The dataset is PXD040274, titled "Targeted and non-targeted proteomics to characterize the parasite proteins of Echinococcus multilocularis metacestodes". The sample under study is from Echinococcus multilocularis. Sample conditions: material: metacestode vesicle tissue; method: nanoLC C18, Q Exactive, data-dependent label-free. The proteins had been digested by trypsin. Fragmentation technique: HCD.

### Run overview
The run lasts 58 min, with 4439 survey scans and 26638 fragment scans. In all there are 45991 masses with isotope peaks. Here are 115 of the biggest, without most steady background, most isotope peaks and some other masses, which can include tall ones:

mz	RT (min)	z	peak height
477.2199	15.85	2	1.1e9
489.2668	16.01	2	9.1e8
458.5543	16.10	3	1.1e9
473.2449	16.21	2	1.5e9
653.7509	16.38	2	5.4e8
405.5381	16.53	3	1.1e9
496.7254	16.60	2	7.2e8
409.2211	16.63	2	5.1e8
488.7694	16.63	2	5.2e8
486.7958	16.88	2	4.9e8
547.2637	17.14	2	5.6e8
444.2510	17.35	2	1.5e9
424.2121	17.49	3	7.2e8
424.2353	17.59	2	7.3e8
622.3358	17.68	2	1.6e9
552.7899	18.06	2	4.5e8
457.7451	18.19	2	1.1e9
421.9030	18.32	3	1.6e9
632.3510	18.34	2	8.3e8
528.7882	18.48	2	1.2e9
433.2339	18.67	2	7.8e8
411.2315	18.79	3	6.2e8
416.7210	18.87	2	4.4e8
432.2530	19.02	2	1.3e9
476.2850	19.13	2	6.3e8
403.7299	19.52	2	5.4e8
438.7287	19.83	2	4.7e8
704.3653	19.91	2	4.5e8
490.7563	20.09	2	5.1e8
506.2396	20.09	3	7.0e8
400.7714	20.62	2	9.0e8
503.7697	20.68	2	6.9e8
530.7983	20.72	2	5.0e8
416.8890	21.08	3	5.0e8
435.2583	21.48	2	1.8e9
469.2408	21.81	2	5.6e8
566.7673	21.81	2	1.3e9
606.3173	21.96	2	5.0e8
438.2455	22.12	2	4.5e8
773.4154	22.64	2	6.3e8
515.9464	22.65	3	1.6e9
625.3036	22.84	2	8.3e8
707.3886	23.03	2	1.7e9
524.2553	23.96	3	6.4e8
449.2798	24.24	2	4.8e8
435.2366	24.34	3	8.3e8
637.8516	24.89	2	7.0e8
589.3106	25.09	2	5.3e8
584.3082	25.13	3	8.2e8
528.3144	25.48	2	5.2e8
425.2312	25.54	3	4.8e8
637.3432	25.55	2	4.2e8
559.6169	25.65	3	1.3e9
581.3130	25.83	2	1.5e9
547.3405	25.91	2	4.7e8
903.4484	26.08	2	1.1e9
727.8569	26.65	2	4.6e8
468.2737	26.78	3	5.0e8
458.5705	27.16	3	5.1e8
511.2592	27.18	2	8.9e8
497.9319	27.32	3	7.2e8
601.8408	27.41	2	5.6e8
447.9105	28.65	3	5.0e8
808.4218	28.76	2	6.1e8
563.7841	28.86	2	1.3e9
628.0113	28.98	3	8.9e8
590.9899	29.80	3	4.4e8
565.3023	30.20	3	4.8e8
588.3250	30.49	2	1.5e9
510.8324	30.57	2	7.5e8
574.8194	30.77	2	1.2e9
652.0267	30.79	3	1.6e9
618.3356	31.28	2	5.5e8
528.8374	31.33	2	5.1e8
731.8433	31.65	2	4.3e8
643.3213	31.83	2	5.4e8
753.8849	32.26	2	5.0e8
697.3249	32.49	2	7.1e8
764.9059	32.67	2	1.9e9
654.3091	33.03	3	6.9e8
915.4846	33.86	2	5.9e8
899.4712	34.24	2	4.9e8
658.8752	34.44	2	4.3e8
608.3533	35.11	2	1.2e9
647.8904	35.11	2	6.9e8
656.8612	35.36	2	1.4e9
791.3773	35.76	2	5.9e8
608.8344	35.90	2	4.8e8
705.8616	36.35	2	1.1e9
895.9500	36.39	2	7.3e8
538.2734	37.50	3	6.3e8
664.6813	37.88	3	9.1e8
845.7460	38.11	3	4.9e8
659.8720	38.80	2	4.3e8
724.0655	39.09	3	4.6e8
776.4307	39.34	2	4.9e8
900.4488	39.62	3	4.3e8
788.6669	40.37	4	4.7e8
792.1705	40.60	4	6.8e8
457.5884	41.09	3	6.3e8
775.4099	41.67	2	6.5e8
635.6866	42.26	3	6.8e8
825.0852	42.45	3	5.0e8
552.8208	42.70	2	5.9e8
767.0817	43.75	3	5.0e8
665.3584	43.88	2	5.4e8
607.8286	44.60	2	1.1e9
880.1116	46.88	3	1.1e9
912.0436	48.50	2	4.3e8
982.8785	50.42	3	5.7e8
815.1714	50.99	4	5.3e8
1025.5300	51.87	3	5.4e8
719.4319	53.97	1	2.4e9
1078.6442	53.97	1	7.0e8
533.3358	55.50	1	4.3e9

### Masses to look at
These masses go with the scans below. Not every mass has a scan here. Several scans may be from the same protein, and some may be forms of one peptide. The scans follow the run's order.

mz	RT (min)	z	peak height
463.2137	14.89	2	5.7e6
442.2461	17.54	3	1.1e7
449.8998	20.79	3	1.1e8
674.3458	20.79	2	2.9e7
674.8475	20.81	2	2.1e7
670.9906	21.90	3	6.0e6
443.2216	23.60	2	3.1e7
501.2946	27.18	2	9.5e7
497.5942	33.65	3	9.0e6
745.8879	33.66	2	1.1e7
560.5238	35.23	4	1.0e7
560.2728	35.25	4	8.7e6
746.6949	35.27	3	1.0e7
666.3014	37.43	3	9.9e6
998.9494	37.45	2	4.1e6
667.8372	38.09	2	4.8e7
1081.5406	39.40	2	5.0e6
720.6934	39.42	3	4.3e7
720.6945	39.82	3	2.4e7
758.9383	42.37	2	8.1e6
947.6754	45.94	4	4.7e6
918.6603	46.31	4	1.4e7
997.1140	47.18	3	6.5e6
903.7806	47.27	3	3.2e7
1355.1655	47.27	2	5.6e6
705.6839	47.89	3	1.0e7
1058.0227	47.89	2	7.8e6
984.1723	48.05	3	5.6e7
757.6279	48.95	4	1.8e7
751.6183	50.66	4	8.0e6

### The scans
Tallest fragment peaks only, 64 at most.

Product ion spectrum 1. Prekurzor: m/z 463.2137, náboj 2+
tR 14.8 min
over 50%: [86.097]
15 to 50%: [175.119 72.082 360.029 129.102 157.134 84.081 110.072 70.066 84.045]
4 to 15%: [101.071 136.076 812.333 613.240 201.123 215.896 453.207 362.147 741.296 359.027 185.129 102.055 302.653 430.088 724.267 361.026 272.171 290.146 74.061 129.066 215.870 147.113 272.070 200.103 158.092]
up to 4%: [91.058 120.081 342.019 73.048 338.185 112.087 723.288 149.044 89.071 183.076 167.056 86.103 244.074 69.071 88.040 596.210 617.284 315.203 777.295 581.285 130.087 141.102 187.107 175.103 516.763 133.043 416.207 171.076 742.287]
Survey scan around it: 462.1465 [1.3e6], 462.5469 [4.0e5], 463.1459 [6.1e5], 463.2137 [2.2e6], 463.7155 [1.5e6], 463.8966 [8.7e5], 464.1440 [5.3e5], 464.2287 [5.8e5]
Top hit: IAQC[+57.0215]YDR
How sure: firm, 99%
Protein: Regulator of microtubule dynamics protein 1 (EmuJ_000907600, A0A068Y9G2)
Peak annotations: imm. Q-NH3 84.045; imm. L/I 86.097; imm. D 88.040; imm. Q 101.071; imm. R-NH3 112.087; imm. C(cam) 133.043; imm. Y 136.076; a2 157.134; y1-NH3 158.092; y1 175.119; b2 185.129; int AQ 200.103; y2 290.146; y5-H2O(2+) 362.147; y3 453.207; y4-NH3 596.210; y4 613.240; y5-H2O 723.288; y5-NH3 724.267; y5 741.296; y6 812.333

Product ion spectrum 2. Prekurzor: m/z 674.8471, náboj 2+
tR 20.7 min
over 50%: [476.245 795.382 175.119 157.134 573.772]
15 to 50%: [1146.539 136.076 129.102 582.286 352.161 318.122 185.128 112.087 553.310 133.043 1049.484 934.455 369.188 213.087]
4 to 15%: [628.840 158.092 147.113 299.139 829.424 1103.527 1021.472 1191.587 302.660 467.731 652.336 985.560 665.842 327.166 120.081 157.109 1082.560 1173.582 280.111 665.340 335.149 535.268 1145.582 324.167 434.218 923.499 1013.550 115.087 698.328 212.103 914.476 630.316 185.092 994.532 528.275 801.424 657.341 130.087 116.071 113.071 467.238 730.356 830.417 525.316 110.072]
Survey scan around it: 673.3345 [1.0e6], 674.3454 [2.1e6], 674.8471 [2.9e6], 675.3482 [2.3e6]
Top hit: ALPDRPYTVC[+57.0215]R at M+1
How sure: firm, 99%
Protein: Regulator of microtubule dynamics protein 1 (EmuJ_000907600, A0A068Y9G2)
Peak annotations: imm. R-NH3 112.087; imm. C(cam) 133.043; imm. Y 136.076; y1-H2O 157.109; a2 157.134; y1-NH3 158.092; y1 175.119; int PD-CO 185.092; b2 185.128; int PD 213.087; y2-NH3 318.122; y2 335.149; int PDR 369.188; y3 434.218; y7-H2O(2+) 467.238; y7-NH3(2+) 467.731; y7(2+) 476.245; a5 525.316; y4 535.268; b5 553.310; y9-NH3(2+) 573.772; y9(2+) 582.286; y10-NH3(2+) 630.316; precursor-H2O(2+) 665.340; precursor-H2O(2+) 13C 665.842; y5 698.328; int PDRPYT 730.356; y6 795.382; b8 914.476; y7-NH3 934.455; b9 1013.550; y8-NH3 1049.484; a10 1145.582; y9-NH3 1146.539; b10 1173.582

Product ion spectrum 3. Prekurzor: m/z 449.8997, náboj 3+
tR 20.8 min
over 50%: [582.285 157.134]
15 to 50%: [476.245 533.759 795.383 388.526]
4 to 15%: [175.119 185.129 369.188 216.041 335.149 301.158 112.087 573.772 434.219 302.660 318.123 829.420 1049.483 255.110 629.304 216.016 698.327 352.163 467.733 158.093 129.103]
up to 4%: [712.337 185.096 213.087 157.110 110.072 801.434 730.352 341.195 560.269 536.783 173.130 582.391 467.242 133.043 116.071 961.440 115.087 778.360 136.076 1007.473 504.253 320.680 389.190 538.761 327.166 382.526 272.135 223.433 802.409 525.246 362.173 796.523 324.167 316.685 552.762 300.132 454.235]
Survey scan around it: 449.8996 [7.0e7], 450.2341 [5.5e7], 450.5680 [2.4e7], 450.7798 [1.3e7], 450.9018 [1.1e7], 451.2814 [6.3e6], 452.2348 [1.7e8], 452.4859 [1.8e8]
Top hit: ALPDRPYTVC[+57.0215]R
How sure: firm, 99%
Protein: Regulator of microtubule dynamics protein 1 (EmuJ_000907600, A0A068Y9G2)
Peak annotations: imm. R-NH3 112.087; imm. C(cam) 133.043; imm. Y 136.076; y1-H2O 157.110; a2 157.134; y1-NH3 158.093; y1 175.119; b2 185.129; int PD 213.087; int DR 272.135; y2-NH3 318.123; y2 335.149; int PYT 362.173; int PDR 369.188; y9(3+) 388.526; y6-H2O(2+) 389.190; y3 434.219; y7-H2O(2+) 467.242; y7-NH3(2+) 467.733; y7(2+) 476.245; y8-NH3(2+) 525.246; y8(2+) 533.759; y9-NH3(2+) 573.772; y9(2+) 582.285; int PDRPY 629.304; y5 698.327; int PDRPYT 730.352; y6-NH3 778.360; y6 795.383; y8-NH3 1049.483

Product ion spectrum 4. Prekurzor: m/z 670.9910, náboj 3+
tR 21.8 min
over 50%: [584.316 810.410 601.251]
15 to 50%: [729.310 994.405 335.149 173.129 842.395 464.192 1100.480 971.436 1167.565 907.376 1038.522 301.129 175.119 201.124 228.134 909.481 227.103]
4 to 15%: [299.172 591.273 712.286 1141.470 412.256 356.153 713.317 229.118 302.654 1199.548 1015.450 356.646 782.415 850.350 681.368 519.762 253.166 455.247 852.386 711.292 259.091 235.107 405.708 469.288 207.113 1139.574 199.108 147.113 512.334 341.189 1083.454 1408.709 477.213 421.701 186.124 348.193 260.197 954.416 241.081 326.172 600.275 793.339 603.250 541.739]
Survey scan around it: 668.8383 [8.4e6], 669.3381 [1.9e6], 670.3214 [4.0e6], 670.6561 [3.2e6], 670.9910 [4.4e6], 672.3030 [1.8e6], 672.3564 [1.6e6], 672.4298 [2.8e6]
Top hit: LRAQDPEVEELQHEC[+57.0215]R at M+2
How sure: firm, 99%
Protein: Regulator of microtubule dynamics protein 1 (EmuJ_000907600, A0A068Y9G2)
Peak annotations: y1 175.119; int PE-CO 199.108; int EV-CO 201.124; int PE 227.103; int EV 229.118; int EE-H2O 241.081; b2-NH3 253.166; int EE 259.091; y4(2+) 301.129; int PEV 326.172; y2 335.149; b6(2+) 341.189; y5-H2O(2+) 356.153; y5-NH3(2+) 356.646; b7(2+) 405.708; y6(2+) 421.701; b8(2+) 455.247; y3 464.192; b4 469.288; y7-H2O(2+) 477.213; b9(2+) 519.762; y8-H2O(2+) 541.739; b5 584.316; y9-H2O(2+) 591.273; y9(2+) 600.275; y4 601.251; b6 681.368; y5-H2O 711.292; y5-NH3 712.286; y5 729.310; a7 782.415; b7 810.410; y6 842.395; b8 909.481; y7-NH3 954.416; y7 971.436; b9 1038.522; y8-NH3 1083.454; y8 1100.480; a10 1139.574; b10 1167.565; y9 1199.548; b12 1408.709

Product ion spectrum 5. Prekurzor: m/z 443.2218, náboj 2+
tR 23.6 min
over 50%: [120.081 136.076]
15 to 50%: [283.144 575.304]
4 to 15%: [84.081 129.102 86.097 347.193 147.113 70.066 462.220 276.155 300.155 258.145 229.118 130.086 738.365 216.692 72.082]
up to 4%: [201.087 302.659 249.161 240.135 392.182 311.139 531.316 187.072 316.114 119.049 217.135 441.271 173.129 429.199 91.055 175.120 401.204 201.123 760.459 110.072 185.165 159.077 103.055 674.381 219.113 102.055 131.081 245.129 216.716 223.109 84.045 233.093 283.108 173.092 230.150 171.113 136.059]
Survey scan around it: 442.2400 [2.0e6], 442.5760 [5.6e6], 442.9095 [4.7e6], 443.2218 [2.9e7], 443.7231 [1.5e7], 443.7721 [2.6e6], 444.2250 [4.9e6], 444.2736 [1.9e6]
Top hit: FYLDAEK
How sure: firm, 99%
Protein: Regulator of microtubule dynamics protein 1 (EmuJ_000907600, A0A068Y9G2)
Peak annotations: imm. E-H2O 84.045; imm. K-NH3 84.081; imm. L/I 86.097; imm. E 102.055; imm. F 120.081; y1-H2O 129.102; y1-NH3 130.086; imm. Y 136.076; y1 147.113; int DA-CO 159.077; int AE-CO 173.092; int DA 187.072; int AE 201.087; int LD-CO 201.123; int LD 229.118; y2-H2O 258.145; y2 276.155; a2 283.144; int LDA 300.155; b2 311.139; int DAE 316.114; y3 347.193; int YLD 392.182; int LDAE 429.199; y4 462.220; y5 575.304; y6 738.365

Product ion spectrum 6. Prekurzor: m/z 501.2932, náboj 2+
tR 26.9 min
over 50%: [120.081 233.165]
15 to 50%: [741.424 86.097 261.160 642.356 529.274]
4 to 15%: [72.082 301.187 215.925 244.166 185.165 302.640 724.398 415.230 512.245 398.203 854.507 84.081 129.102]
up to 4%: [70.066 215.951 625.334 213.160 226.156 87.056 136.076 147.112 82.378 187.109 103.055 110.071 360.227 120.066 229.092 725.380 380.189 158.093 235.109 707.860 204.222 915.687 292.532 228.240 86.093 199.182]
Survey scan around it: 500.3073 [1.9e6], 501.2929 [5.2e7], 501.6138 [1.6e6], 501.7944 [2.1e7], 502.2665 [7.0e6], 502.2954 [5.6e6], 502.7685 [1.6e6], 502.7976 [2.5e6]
Top hit: FLVLNNGPK
How sure: firm, 99%
Protein: Regulator of microtubule dynamics protein 1 (EmuJ_000907600, A0A068Y9G2)
Peak annotations: imm. P 70.066; imm. V 72.082; imm. K-NH3 84.081; imm. L/I 86.097; imm. N 87.056; imm. F 120.081; y1-H2O 129.102; y1 147.112; int LV-CO 185.165; int LV 213.160; y2-H2O 226.156; int NN 229.092; a2 233.165; y2 244.166; b2 261.160; y3 301.187; b3 360.227; y4-NH3 398.203; y4 415.230; y5-NH3 512.245; y5 529.274; y6-NH3 625.334; y6 642.356; y7-NH3 724.398; y7 741.424; y8 854.507

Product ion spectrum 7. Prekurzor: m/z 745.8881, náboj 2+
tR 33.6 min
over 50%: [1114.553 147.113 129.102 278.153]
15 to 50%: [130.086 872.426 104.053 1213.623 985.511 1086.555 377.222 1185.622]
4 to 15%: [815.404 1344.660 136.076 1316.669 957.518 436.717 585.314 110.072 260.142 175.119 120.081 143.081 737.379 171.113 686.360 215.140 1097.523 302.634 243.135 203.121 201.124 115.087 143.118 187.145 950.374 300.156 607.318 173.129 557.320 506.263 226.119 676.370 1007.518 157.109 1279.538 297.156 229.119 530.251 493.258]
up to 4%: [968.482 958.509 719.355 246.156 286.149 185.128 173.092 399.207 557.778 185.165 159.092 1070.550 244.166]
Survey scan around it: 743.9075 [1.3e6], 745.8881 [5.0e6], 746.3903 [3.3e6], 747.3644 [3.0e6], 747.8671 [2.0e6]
Top hit: REWITEGLEVMK
How sure: firm, 99%
Protein: Regulator of microtubule dynamics protein 1 (EmuJ_000907600, A0A068Y9G2)
Peak annotations: imm. M 104.053; y1-H2O 129.102; y1-NH3 130.086; int GL-CO 143.118; y1 147.113; imm. W 159.092; int GL 171.113; int IT-CO 187.145; int EV-CO 201.124; int IT 215.140; int EV 229.119; int LE 243.135; y2-H2O 260.142; y2 278.153; b2 286.149; int EGL 300.156; y3 377.222; b7(2+) 436.717; b8(2+) 493.258; y4 506.263; a4 557.320; b9(2+) 557.778; b4 585.314; b10(2+) 607.318; y6 676.370; b5 686.360; precursor-NH3(2+) 737.379; b6 815.404; b7 872.426; a8 957.518; b8-NH3 968.482; b8 985.511; a9 1086.555; b9-NH3 1097.523; b9 1114.553; a10 1185.622; b10 1213.623; a11 1316.669; b11 1344.660

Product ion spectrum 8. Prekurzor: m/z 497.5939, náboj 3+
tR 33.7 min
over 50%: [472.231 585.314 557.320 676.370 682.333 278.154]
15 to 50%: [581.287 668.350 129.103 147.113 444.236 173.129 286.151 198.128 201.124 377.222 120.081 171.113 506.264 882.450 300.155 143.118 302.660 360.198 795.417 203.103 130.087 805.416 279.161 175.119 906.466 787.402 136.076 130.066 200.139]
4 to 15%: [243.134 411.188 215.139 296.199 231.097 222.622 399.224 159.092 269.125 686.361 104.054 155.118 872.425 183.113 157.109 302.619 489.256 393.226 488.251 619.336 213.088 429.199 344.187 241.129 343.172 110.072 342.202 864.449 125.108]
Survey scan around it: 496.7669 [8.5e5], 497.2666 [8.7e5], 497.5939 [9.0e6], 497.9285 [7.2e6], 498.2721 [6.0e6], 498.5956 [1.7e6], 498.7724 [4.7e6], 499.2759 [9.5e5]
Same neutral mass as scan 7, at another charge and at about the same time. Shared peaks include scan 7's b4, b5, b7, y1, y2, y3, y4 and y6.
Top hit: REWITEGLEVMK
How sure: firm, 99%
Protein: Regulator of microtubule dynamics protein 1 (EmuJ_000907600, A0A068Y9G2)
Peak annotations: imm. M 104.054; y1-H2O 129.103; y1-NH3 130.087; int GL-CO 143.118; y1 147.113; imm. W 159.092; int GL 171.113; int TE-CO 203.103; int TE-H2O 213.088; int IT 215.139; int TE 231.097; int LE 243.134; b2-NH3 269.125; y2 278.154; b2 286.151; int EGL 300.155; int LEV 342.202; y3-NH3 360.198; y3 377.222; int GLEV 399.224; int EGLE 429.199; a3 444.236; b3 472.231; y4-H2O 488.251; y4 506.264; a4 557.320; b4 585.314; b5-H2O 668.350; y6 676.370; b5 686.361; y7-H2O 787.402; y7 805.416; b7 872.425; y8 906.466

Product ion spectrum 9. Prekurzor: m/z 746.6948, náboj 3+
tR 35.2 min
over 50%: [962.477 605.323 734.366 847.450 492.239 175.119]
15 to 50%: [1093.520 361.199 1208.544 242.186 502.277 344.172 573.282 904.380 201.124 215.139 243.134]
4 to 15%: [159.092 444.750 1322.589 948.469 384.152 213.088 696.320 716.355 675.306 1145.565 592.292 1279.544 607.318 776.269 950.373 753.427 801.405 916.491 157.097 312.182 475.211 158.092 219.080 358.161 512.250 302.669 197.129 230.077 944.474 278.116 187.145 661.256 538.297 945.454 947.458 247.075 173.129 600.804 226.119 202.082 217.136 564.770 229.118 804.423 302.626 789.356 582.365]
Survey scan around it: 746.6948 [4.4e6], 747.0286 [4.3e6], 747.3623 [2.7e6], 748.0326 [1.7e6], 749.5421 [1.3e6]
Top hit: LKKPDGNYNDMDLELMWR
How sure: firm, 99%
Protein: Regulator of microtubule dynamics protein 1 (EmuJ_000907600, A0A068Y9G2)
Peak annotations: y1-NH3 158.092; imm. W 159.092; y1 175.119; int DL-CO 201.124; int ND-CO 202.082; int PD 213.088; int LE-CO 215.139; int DM-CO 219.080; int DL 229.118; int ND 230.077; b2 242.186; int LE 243.134; int DM 247.075; int NY 278.116; y2-NH3 344.172; int DLE 358.161; y2 361.199; int PDGN 384.152; y3-NH3 475.211; y3 492.239; b10-NH3(2+) 564.770; b10(2+) 573.282; b5 582.365; y4 605.323; int PDGNYN 661.256; b12(2+) 696.320; y5-H2O 716.355; y5 734.366; b7 753.427; y6 847.450; b8 916.491; y7-H2O 944.474; y7-NH3 945.454; y7 962.477; y8 1093.520; b10 1145.565; y9 1208.544; y10 1322.589

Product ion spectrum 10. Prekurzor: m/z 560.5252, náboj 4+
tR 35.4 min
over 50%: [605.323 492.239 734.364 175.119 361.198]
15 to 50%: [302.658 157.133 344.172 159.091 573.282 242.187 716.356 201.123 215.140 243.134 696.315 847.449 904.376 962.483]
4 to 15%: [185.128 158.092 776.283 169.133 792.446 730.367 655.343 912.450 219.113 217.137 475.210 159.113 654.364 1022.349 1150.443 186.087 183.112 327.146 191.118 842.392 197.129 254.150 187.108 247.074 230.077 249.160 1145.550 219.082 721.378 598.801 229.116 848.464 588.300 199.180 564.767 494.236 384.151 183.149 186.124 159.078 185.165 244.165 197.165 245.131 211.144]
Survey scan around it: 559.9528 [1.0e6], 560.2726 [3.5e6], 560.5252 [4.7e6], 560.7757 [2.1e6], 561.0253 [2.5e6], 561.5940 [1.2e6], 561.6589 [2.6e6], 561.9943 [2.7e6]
Top hit: LKKPDGNYNDMDLELMWR at M+1
How sure: firm, 99%
Protein: Regulator of microtubule dynamics protein 1 (EmuJ_000907600, A0A068Y9G2)
Peak annotations: y1-NH3 158.092; imm. W 159.091; y1 175.119; int DL-CO 201.123; int LE-CO 215.140; int LM-CO 217.137; int DM-CO 219.082; int DL 229.116; int ND 230.077; b2 242.187; int LE 243.134; int LM 245.131; int DM 247.074; y2-NH3 344.172; y2 361.198; int PDGN 384.151; y3-NH3 475.210; y3 492.239; b10-NH3(2+) 564.767; b10(2+) 573.282; y4-NH3 588.300; y4 605.323; b12(2+) 696.315; y5-H2O 716.356; y5 734.364; y6 847.449; y7 962.483; b10 1145.550

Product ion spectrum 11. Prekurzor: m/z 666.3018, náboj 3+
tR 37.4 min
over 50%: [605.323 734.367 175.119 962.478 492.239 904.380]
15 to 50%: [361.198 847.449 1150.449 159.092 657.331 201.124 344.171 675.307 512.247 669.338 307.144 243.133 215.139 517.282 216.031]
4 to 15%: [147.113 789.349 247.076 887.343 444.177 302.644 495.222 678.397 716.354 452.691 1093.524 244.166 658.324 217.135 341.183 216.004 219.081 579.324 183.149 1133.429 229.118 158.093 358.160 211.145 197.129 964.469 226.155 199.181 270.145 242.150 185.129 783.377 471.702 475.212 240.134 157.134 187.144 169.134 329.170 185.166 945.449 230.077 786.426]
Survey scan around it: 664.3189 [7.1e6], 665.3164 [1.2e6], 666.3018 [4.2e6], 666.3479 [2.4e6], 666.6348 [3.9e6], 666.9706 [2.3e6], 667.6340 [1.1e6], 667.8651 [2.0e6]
Against scan 9, this peptide measures about 241.18 Da lighter. Shared peaks include that scan's y1, y2, y3, y4, y5, y6, y7 and y8. Shifted by that mass, divided by the ion's charge: scan 9's b5 to 341.183 (b3 here), b7 to 512.247 (b5 here), b8 to 675.307 (b6 here), b10 to 904.380 (b8 here), b10(2+) to 452.691 (b8(2+) here).
Top hit: KPDGNYNDMDLELMWR
How sure: firm, 99%
Protein: Regulator of microtubule dynamics protein 1 (EmuJ_000907600, A0A068Y9G2)
Peak annotations: y1-NH3 158.093; imm. W 159.092; y1 175.119; int DL-CO 201.124; int LE-CO 215.139; int DM-CO 219.081; b2 226.155; int DL 229.118; int ND 230.077; int LE 243.133; int DM 247.076; b3 341.183; y2-NH3 344.171; int DLE 358.160; y2 361.198; b8-NH3(2+) 444.177; b8(2+) 452.691; y3-NH3 475.212; y3 492.239; b5-NH3 495.222; b5 512.247; y4 605.323; b6 675.307; y5-H2O 716.354; y5 734.367; b7 789.349; y6 847.449; b8 904.380; y7-NH3 945.449; y7 962.478; y8 1093.524; b10-NH3 1133.429; b10 1150.449

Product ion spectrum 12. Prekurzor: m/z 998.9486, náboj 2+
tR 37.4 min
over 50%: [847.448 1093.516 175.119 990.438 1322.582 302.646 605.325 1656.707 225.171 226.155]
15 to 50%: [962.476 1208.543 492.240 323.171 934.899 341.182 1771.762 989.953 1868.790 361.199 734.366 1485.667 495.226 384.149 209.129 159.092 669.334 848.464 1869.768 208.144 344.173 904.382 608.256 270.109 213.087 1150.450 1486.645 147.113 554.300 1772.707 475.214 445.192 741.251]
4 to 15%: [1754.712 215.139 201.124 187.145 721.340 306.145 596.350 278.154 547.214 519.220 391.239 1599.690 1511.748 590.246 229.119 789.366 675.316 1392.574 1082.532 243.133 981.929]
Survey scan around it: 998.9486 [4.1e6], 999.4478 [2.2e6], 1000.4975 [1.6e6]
Same neutral mass as scan 11, in a different charge state and at about the same time. Shared peaks include that scan's y1, y2, y3, y4, y5, y6, y7 and y8.
Top hit: KPDGNYNDMDLELMWR
How sure: firm, 99%
Protein: Regulator of microtubule dynamics protein 1 (EmuJ_000907600, A0A068Y9G2)
Peak annotations: imm. W 159.092; y1 175.119; int DL-CO 201.124; b2-H2O 208.144; b2-NH3 209.129; int PD 213.087; int LE-CO 215.139; b2 226.155; int DL 229.119; int LE 243.133; int PDG 270.109; b3-H2O 323.171; b3 341.182; y2-NH3 344.173; y2 361.199; int PDGN 384.149; y3-NH3 475.214; y3 492.240; b5-NH3 495.226; int PDGNY 547.214; y4 605.325; b6 675.316; y5 734.366; y6 847.448; b8 904.382; y15(2+) 934.899; y7 962.476; precursor-H2O(2+) 989.953; precursor-NH3(2+) 990.438; y8 1093.516; b10 1150.450; y9 1208.543; y10 1322.582; b12 1392.574; y11 1485.667; y12 1599.690; y13 1656.707; y14-NH3 1754.712; y14 1771.762; y15 1868.790

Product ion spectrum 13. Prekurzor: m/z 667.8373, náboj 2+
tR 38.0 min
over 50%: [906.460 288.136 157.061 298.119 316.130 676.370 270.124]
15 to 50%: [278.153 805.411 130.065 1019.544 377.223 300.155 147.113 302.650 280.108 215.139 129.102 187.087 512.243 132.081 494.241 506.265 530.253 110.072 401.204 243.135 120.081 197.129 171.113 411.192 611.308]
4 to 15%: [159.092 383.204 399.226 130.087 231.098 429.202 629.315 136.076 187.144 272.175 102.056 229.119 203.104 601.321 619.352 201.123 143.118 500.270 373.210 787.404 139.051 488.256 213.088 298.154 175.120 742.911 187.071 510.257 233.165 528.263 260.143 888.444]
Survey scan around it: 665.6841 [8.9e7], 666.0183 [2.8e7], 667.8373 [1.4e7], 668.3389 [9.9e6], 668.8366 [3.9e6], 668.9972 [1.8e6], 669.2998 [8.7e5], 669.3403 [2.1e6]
Compared with scan 8, this peptide measures about 156.10 Da lighter. Shared peaks include scan 8's y1, y2, y3, y4, y6, y7 and y8. Moved by the same mass: scan 8's b3 to 316.130 (b2 here).
Top hit: EWITEGLEVMK
How sure: firm, 99%
Protein: Regulator of microtubule dynamics protein 1 (EmuJ_000907600, A0A068Y9G2)
Peak annotations: a1 102.056; y1-H2O 129.102; y1-NH3 130.087; int GL-CO 143.118; y1 147.113; imm. W 159.092; int GL 171.113; int EG 187.071; int IT-CO 187.144; int IT-H2O 197.129; int EV-CO 201.123; int TE-CO 203.104; int TE-H2O 213.088; int IT 215.139; int EV 229.119; int TE 231.098; int LE 243.135; y2-H2O 260.143; y2 278.153; a2 288.136; b2-H2O 298.119; int EGL 300.155; b2 316.130; y3 377.223; int GLEV 399.226; int ITEG 401.204; y4-H2O 488.256; y4 506.265; y5 619.352; y6 676.370; y7-H2O 787.404; y7 805.411; y8-H2O 888.444; y8 906.460; y9 1019.544

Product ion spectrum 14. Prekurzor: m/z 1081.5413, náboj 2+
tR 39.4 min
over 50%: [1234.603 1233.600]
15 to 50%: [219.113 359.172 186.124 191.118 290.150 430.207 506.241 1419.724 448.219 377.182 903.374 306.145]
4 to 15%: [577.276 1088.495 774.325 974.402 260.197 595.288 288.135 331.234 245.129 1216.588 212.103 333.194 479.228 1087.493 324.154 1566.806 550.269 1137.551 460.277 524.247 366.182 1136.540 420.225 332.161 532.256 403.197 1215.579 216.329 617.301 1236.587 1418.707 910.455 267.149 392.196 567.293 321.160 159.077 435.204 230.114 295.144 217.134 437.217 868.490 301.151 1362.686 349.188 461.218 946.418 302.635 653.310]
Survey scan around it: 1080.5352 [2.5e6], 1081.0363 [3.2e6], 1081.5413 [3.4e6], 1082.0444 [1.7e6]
Top hit: AFASAFFGKPPESSFEEALK at M+2
How sure: firm, 99%
Protein: Regulator of microtubule dynamics protein 1 (EmuJ_000907600, A0A068Y9G2)
Peak annotations: int AS 159.077; int GK 186.124; a2 191.118; int ASA-H2O 212.103; b2 219.113; int ASA 230.114; y2 260.197; int FF-CO 267.149; int FAS-H2O 288.135; b3 290.150; int FF 295.144; int FAS 306.145; int PPE 324.154; y3 331.234; int FGK 333.194; a4 349.188; b4-H2O 359.172; int AFF 366.182; b4 377.182; a5 420.225; b5-H2O 430.207; b5 448.219; y4 460.277; a6 567.293; b6-H2O 577.276; b6 595.288; y11(2+) 617.301; y8 910.455; y10 1136.540; y10 13C 1137.551; y11-H2O 1215.579; y11-H2O 13C 1216.588; y11 1233.600; y11 13C 1234.603; y13 1418.707

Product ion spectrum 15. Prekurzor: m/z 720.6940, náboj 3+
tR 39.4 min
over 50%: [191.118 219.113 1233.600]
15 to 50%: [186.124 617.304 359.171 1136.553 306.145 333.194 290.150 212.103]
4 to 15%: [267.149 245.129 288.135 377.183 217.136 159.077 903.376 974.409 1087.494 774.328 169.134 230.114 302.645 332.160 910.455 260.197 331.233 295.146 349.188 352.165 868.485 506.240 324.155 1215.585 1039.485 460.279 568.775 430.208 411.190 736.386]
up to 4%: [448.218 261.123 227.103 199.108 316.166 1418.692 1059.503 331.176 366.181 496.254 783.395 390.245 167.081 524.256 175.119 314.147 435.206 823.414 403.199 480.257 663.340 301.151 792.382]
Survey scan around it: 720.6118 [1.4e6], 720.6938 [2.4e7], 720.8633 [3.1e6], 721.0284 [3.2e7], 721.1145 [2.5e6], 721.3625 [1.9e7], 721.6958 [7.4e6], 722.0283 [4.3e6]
Top hit: AFASAFFGKPPESSFEEALK
How sure: firm, 99%
Protein: Regulator of microtubule dynamics protein 1 (EmuJ_000907600, A0A068Y9G2)
Peak annotations: int AS 159.077; int GK 186.124; a2 191.118; int PE-CO 199.108; int ASA-H2O 212.103; b2 219.113; int PE 227.103; int ASA 230.114; y2 260.197; int FF-CO 267.149; int FAS-H2O 288.135; b3 290.150; int FF 295.146; int FAS 306.145; int PPE 324.155; y3 331.233; int FGK 333.194; a4 349.188; int FFG 352.165; b4-H2O 359.171; int AFF 366.181; b4 377.183; int PPES 411.190; b5-H2O 430.208; b5 448.218; y4 460.279; int FFGK 480.257; y10(2+) 568.775; y11(2+) 617.304; y6 736.386; y14(2+) 783.395; y7 823.414; y8 910.455; y9 1039.485; y10 1136.553; y11-H2O 1215.585; y11 1233.600

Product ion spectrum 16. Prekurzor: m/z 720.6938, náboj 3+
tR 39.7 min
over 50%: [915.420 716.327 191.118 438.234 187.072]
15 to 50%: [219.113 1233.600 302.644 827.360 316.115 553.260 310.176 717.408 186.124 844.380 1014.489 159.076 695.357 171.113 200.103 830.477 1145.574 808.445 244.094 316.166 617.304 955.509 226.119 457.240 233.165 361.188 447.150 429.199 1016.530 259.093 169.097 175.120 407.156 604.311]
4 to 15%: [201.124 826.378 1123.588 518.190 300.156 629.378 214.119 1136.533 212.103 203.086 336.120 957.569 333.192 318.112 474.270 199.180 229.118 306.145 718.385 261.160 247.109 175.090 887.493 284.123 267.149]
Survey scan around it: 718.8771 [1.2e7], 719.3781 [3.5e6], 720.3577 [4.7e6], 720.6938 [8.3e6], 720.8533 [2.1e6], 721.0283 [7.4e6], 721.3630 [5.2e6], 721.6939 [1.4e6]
Top hit: DKNVFILGEEVAQYDGAYK at M+1
How sure: good, 90%
Protein: Pyruvate dehydrogenase E1 component subunit beta (EmuJ_000956200, A0A068YHS6)
Peak annotations: b2-H2O 226.119; int DGA 244.094; int LGE 300.156; y2 310.176; int GEE 316.115; int YDG 336.120; int NVF 361.188; int QYD 407.156; int LGEE 429.199; y4 438.234; b4 457.240; int NVFI 474.270; y5 553.260; b5 604.311; y6 716.327; y7-H2O 826.378; y7-NH3 827.360; b7 830.477; y7 844.380; b8 887.493; y8 915.420; y9 1014.489; b9 1016.530; b10 1145.574

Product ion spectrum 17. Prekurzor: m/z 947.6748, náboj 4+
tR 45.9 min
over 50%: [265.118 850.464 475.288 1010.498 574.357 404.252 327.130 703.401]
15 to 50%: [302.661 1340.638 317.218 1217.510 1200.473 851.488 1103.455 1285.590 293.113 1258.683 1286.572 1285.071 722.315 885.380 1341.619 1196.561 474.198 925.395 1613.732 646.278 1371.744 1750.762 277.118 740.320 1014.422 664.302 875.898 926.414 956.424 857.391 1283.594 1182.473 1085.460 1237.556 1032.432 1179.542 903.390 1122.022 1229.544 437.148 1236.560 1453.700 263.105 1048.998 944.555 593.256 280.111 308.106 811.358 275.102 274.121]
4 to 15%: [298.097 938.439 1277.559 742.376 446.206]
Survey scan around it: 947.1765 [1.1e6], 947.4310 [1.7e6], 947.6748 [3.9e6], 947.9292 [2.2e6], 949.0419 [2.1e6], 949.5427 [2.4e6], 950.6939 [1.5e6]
Top hit: EYFDKGYEANPNDFMTLHC[+57.0215]LGSWC[+57.0215]FEVASLGK at M+2
How sure: firm, 98%
Protein: Regulator of microtubule dynamics protein 1 (EmuJ_000907600, A0A068Y9G2)
Peak annotations: int FD 263.105; a2 265.118; int C[+57.0215]L 274.121; b2-H2O 275.102; int FE 277.118; int C[+57.0215]F-CO 280.111; b2 293.113; int HC[+57.0215] 298.097; int C[+57.0215]F 308.106; y3 317.218; int PND 327.130; y4 404.252; int C[+57.0215]FE 437.148; int PNDF 474.198; y5 475.288; y6 574.357; y7 703.401; b6-H2O 722.315; b6 740.320; y8 850.464; y15(2+) 875.898; b7-H2O 885.380; b7 903.390; y9 1010.498; b8-H2O 1014.422; b8 1032.432; b9-H2O 1085.460; b9 1103.455; y19(2+) 1122.022; y20(2+) 1179.542; y10 1196.561; b10-NH3 1200.473; b10 1217.510; y21(2+) 1236.560; y11 1283.594; y22(2+) 1285.071; b22-H2O(2+) 1286.572; y12 1340.638; y13 1453.700; y14 1613.732

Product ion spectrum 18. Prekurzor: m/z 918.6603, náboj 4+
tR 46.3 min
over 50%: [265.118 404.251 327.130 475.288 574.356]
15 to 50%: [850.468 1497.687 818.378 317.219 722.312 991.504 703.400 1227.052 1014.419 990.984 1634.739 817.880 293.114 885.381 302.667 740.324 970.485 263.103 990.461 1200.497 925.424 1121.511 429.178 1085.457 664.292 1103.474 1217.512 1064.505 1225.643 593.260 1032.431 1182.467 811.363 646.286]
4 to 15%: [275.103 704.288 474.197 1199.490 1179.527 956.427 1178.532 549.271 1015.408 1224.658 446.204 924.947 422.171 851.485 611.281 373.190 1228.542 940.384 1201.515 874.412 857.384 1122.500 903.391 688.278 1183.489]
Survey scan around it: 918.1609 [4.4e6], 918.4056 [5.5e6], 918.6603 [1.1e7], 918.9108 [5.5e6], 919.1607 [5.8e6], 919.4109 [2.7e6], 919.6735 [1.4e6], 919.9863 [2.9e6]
Top hit: EYFDKGYEANPNDFMTLHCLGSWCFEVASLGK
How sure: good, 90%
Protein: Regulator of microtubule dynamics protein 1 (EmuJ_000907600, A0A068Y9G2)
Peak annotations: int FD 263.103; a2 265.118; b2-H2O 275.103; b2 293.114; y3 317.219; int PND 327.130; y4 404.251; b3-H2O 422.171; int PNDF 474.197; y5 475.288; y6 574.356; y7 703.400; b6-H2O 722.312; b6 740.324; y8 850.468; b7-H2O 885.381; b7 903.391; b8-H2O 1014.419; b8-NH3 1015.408; b8 1032.431; b9-H2O 1085.457; b9 1103.474; b10 1217.512

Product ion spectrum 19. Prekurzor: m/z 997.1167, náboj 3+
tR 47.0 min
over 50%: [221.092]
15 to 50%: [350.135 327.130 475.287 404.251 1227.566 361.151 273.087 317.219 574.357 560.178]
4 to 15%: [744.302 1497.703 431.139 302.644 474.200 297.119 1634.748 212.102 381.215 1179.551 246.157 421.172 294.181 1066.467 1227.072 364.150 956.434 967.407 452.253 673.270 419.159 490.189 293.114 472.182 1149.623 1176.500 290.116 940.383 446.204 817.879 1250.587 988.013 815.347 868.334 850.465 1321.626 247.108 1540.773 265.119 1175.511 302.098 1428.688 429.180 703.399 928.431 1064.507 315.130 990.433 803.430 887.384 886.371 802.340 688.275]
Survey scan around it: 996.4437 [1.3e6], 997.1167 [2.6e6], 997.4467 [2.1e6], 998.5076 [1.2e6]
Relative to scan 18, the neutral mass is about 682.28 Da lighter. The peaks in common include scan 18's y3, y4, y5, y6, y7 and y8.
Top hit: GYEANPNDFMTLHCLGSWCFEVASLGK
How sure: good, 90%
Protein: Regulator of microtubule dynamics protein 1 (EmuJ_000907600, A0A068Y9G2)
Peak annotations: b2 221.092; int EAN-H2O 297.119; int EAN 315.130; y3 317.219; int PND 327.130; b3 350.135; int YEA 364.150; y4 404.251; b4 421.172; int PNDF 474.200; y5 475.287; y6 574.357; y7 703.399; y8 850.465; y21(2+) 1179.551

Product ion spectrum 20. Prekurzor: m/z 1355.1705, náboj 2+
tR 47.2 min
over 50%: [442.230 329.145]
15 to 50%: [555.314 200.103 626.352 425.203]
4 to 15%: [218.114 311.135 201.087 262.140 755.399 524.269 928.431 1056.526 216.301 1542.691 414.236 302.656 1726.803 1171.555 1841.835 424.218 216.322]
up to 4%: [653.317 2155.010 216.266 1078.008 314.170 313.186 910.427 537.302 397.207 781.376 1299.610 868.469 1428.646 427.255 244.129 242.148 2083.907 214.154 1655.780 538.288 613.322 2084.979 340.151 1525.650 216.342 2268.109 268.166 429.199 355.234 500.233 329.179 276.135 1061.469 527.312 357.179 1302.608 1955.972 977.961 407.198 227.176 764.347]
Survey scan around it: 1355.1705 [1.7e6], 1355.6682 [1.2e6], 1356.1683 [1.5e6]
Top hit: [+42.0106]-SAQLIAEIDALNEQDKFQEVYDK
How sure: firm, 99%
Protein: Regulator of microtubule dynamics protein 1 (EmuJ_000907600, A0A068Y9G2)
Peak annotations: int AQ 200.103; b2 201.087; int QL-CO 214.154; int LI 227.176; int QL 242.148; y2-H2O 244.129; y2 262.140; int FQ 276.135; b3-H2O 311.135; int AQL 313.186; int IAE 314.170; b3 329.145; int QLI 355.234; y3-H2O 407.198; a4 414.236; b4-H2O 424.218; y3 425.203; int LIAE 427.255; int AEID 429.199; b4 442.230; y4 524.269; b5-H2O 537.302; b5-NH3 538.288; b5 555.314; b6 626.352; y5 653.317; b7 755.399; y6-NH3 764.347; y6 781.376; b8 868.469; y7-H2O 910.427; y7 928.431; y16(2+) 977.961; y8 1056.526; y18(2+) 1078.008; y9 1171.555; y10 1299.610; y11 1428.646; y12 1542.691; y13 1655.780; y14 1726.803; y15 1841.835; y18 2155.010; y19 2268.109

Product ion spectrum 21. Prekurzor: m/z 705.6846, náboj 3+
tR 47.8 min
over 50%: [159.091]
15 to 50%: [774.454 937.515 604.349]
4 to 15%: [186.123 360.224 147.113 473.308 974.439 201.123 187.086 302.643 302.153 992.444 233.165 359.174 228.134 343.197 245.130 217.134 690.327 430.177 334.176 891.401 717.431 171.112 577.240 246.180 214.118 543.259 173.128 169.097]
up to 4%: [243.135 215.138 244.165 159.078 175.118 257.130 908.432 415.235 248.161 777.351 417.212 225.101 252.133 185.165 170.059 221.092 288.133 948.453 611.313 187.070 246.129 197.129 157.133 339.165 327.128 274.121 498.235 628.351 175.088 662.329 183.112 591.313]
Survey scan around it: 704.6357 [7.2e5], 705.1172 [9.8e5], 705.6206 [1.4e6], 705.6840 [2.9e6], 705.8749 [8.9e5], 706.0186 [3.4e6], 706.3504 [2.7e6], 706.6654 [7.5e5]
Top hit: FPTAC[+57.0215]LSNTWYGIMLNVK
How sure: firm, 99%
Protein: Regulator of microtubule dynamics protein 1 (EmuJ_000907600, A0A068Y9G2)
Peak annotations: y1 147.113; imm. W 159.091; int GI 171.112; int LS-CO 173.128; int LS-H2O 183.112; int NV-CO 186.123; int LS 201.123; int NV 214.118; a2 217.134; int YG 221.092; int LN 228.134; b2 245.130; int C[+57.0215]L-CO 246.129; y2 246.180; int C[+57.0215]L 274.121; int TW 288.133; int GIM 302.153; int YGI 334.176; y3-NH3 343.197; int MLN 359.174; y3 360.224; int GIML 415.235; b4 417.212; int PTAC[+57.0215] 430.177; y4 473.308; int PTAC[+57.0215]L 543.259; b5 577.240; y5 604.349; a6 662.329; b6 690.327; y6 717.431; y7 774.454; b7 777.351; b8 891.401; y8 937.515; b9-H2O 974.439; b9 992.444

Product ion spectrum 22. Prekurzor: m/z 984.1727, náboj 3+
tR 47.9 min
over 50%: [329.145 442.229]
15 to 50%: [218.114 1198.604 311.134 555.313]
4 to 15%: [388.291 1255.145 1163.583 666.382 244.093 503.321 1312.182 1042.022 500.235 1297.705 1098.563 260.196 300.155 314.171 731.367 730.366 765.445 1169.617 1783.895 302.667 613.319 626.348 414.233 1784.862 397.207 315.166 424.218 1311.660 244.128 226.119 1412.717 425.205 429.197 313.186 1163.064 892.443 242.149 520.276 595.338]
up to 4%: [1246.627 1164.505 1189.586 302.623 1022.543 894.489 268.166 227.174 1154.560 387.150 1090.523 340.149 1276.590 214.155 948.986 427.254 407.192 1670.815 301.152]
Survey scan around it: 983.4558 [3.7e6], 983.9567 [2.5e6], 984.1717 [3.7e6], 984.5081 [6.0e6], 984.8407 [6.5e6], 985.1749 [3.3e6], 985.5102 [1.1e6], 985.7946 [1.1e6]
Compared with scan 20, the neutral mass is about 241.17 Da heavier. Shared peaks include that scan's b3, b4, b5 and b6. Moved by the same mass: that scan's y2 to 503.321 (y4 here), y3 to 666.382 (y5 here), y4 to 765.445 (y6 here), y5 to 894.489 (y7 here), y6 to 1022.543 (y8 here).
Top hit: [+42.0106]-SAQLIAEIDALNEQDKFQEVYDKLK
How sure: firm, 99%
Protein: Regulator of microtubule dynamics protein 1 (EmuJ_000907600, A0A068Y9G2)
Peak annotations: int QL-CO 214.155; int LI 227.174; int QL 242.149; int NE 244.093; int DK 244.128; y2 260.196; int IDA 300.155; a3 301.152; b3-H2O 311.134; int AQL 313.186; int IAE 314.171; b3 329.145; y3 388.291; int YDK 407.192; a4 414.233; b4-H2O 424.218; b4-NH3 425.205; int LIAE 427.254; int AEID 429.197; b4 442.229; y4 503.321; int YDKL 520.276; b5 555.313; b6 626.348; y5 666.382; y6 765.445; y14(2+) 892.443; y7 894.489; y15(2+) 948.986; y8 1022.543; y17(2+) 1042.022; y18(2+) 1098.563; y19-NH3(2+) 1154.560; y19(2+) 1163.064; y9 1169.617; y20-H2O(2+) 1189.586; y20(2+) 1198.604; y21-NH3(2+) 1246.627; y21(2+) 1255.145; y10 1297.705; y11 1412.717; y14 1783.895

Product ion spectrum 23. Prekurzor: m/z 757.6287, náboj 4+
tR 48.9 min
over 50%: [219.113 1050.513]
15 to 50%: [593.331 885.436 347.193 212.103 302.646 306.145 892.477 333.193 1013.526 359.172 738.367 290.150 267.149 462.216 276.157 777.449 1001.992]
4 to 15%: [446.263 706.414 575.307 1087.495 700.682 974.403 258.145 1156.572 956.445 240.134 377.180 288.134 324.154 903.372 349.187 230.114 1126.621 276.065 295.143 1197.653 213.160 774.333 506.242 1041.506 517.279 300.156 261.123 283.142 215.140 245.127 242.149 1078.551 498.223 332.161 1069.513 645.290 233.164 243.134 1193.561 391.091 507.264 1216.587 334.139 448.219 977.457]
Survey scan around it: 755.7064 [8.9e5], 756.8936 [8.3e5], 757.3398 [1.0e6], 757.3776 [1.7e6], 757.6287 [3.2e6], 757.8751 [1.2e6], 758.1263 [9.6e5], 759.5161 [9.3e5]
Top hit: AFASAFFGKPPESSFEEALKFYLDAEK at M+1
How sure: firm, 99%
Protein: Regulator of microtubule dynamics protein 1 (EmuJ_000907600, A0A068Y9G2)
Peak annotations: int ASA-H2O 212.103; b2 219.113; int ASA 230.114; y2-H2O 258.145; int FF-CO 267.149; y2 276.157; int FAS-H2O 288.134; b3 290.150; int FF 295.143; int LDA 300.156; int FAS 306.145; int PPE 324.154; int FGK 333.193; y3 347.193; a4 349.187; b4-H2O 359.172; b4 377.180; b5 448.219; y4 462.216; int PPESS 498.223; y8(2+) 507.264; y5 575.307; int PPESSF 645.290; y18(3+) 700.682; y6 738.367; y7 885.436; y17(2+) 1001.992; y8 1013.526; y18-H2O(2+) 1041.506; y18(2+) 1050.513; y9 1126.621; y10 1197.653; y21(2+) 1216.587

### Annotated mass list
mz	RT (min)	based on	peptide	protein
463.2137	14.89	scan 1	IAQC[+57.0215]YDR	Regulator of microtubule dynamics protein 1 (A0A068Y9G2)
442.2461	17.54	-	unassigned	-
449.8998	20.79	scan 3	ALPDRPYTVC[+57.0215]R	Regulator of microtubule dynamics protein 1 (A0A068Y9G2)
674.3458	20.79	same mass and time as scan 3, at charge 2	ALPDRPYTVC[+57.0215]R	Regulator of microtubule dynamics protein 1 (A0A068Y9G2)
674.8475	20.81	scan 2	ALPDRPYTVC[+57.0215]R at M+1	Regulator of microtubule dynamics protein 1 (A0A068Y9G2)
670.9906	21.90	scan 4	LRAQDPEVEELQHEC[+57.0215]R at M+2	Regulator of microtubule dynamics protein 1 (A0A068Y9G2)
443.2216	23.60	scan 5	FYLDAEK	Regulator of microtubule dynamics protein 1 (A0A068Y9G2)
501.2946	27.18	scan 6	FLVLNNGPK	Regulator of microtubule dynamics protein 1 (A0A068Y9G2)
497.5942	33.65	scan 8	REWITEGLEVMK	Regulator of microtubule dynamics protein 1 (A0A068Y9G2)
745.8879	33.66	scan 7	REWITEGLEVMK	Regulator of microtubule dynamics protein 1 (A0A068Y9G2)
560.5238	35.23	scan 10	LKKPDGNYNDMDLELMWR at M+1	Regulator of microtubule dynamics protein 1 (A0A068Y9G2)
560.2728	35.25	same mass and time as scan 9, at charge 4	LKKPDGNYNDMDLELMWR	Regulator of microtubule dynamics protein 1 (A0A068Y9G2)
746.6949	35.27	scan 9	LKKPDGNYNDMDLELMWR	Regulator of microtubule dynamics protein 1 (A0A068Y9G2)
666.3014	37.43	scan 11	KPDGNYNDMDLELMWR	Regulator of microtubule dynamics protein 1 (A0A068Y9G2)
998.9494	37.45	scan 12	KPDGNYNDMDLELMWR	Regulator of microtubule dynamics protein 1 (A0A068Y9G2)
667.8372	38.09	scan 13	EWITEGLEVMK	Regulator of microtubule dynamics protein 1 (A0A068Y9G2)
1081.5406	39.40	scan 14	AFASAFFGKPPESSFEEALK at M+2	Regulator of microtubule dynamics protein 1 (A0A068Y9G2)
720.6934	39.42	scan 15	AFASAFFGKPPESSFEEALK	Regulator of microtubule dynamics protein 1 (A0A068Y9G2)
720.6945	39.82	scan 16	DKNVFILGEEVAQYDGAYK at M+1	Pyruvate dehydrogenase E1 component subunit beta (A0A068YHS6)
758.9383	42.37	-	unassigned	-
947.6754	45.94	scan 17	EYFDKGYEANPNDFMTLHC[+57.0215]LGSWC[+57.0215]FEVASLGK at M+2	Regulator of microtubule dynamics protein 1 (A0A068Y9G2)
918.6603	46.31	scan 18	EYFDKGYEANPNDFMTLHCLGSWCFEVASLGK	Regulator of microtubule dynamics protein 1 (A0A068Y9G2)
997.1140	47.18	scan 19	GYEANPNDFMTLHCLGSWCFEVASLGK	Regulator of microtubule dynamics protein 1 (A0A068Y9G2)
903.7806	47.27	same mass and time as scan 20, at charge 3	[+42.0106]-SAQLIAEIDALNEQDKFQEVYDK	Regulator of microtubule dynamics protein 1 (A0A068Y9G2)
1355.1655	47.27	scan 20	[+42.0106]-SAQLIAEIDALNEQDKFQEVYDK	Regulator of microtubule dynamics protein 1 (A0A068Y9G2)
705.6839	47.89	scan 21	FPTAC[+57.0215]LSNTWYGIMLNVK	Regulator of microtubule dynamics protein 1 (A0A068Y9G2)
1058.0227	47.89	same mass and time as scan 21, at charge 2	FPTAC[+57.0215]LSNTWYGIMLNVK	Regulator of microtubule dynamics protein 1 (A0A068Y9G2)
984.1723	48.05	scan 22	[+42.0106]-SAQLIAEIDALNEQDKFQEVYDKLK	Regulator of microtubule dynamics protein 1 (A0A068Y9G2)
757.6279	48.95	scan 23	AFASAFFGKPPESSFEEALKFYLDAEK at M+1	Regulator of microtubule dynamics protein 1 (A0A068Y9G2)
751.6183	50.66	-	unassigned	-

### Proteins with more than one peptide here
- Scans 1, 2, 3, 4, 5, 6, 7, 8, 9, 10, 11, 12, 13, 14, 15, 17, 18, 19, 20, 21, 22 and 23: 16 peptides of Regulator of microtubule dynamics protein 1 (EmuJ_000907600, A0A068Y9G2). These scans cover residues 2-42, 49-57, 63-74, 80-97, 115-146, 150-194 and 211-226 of its 230 residues.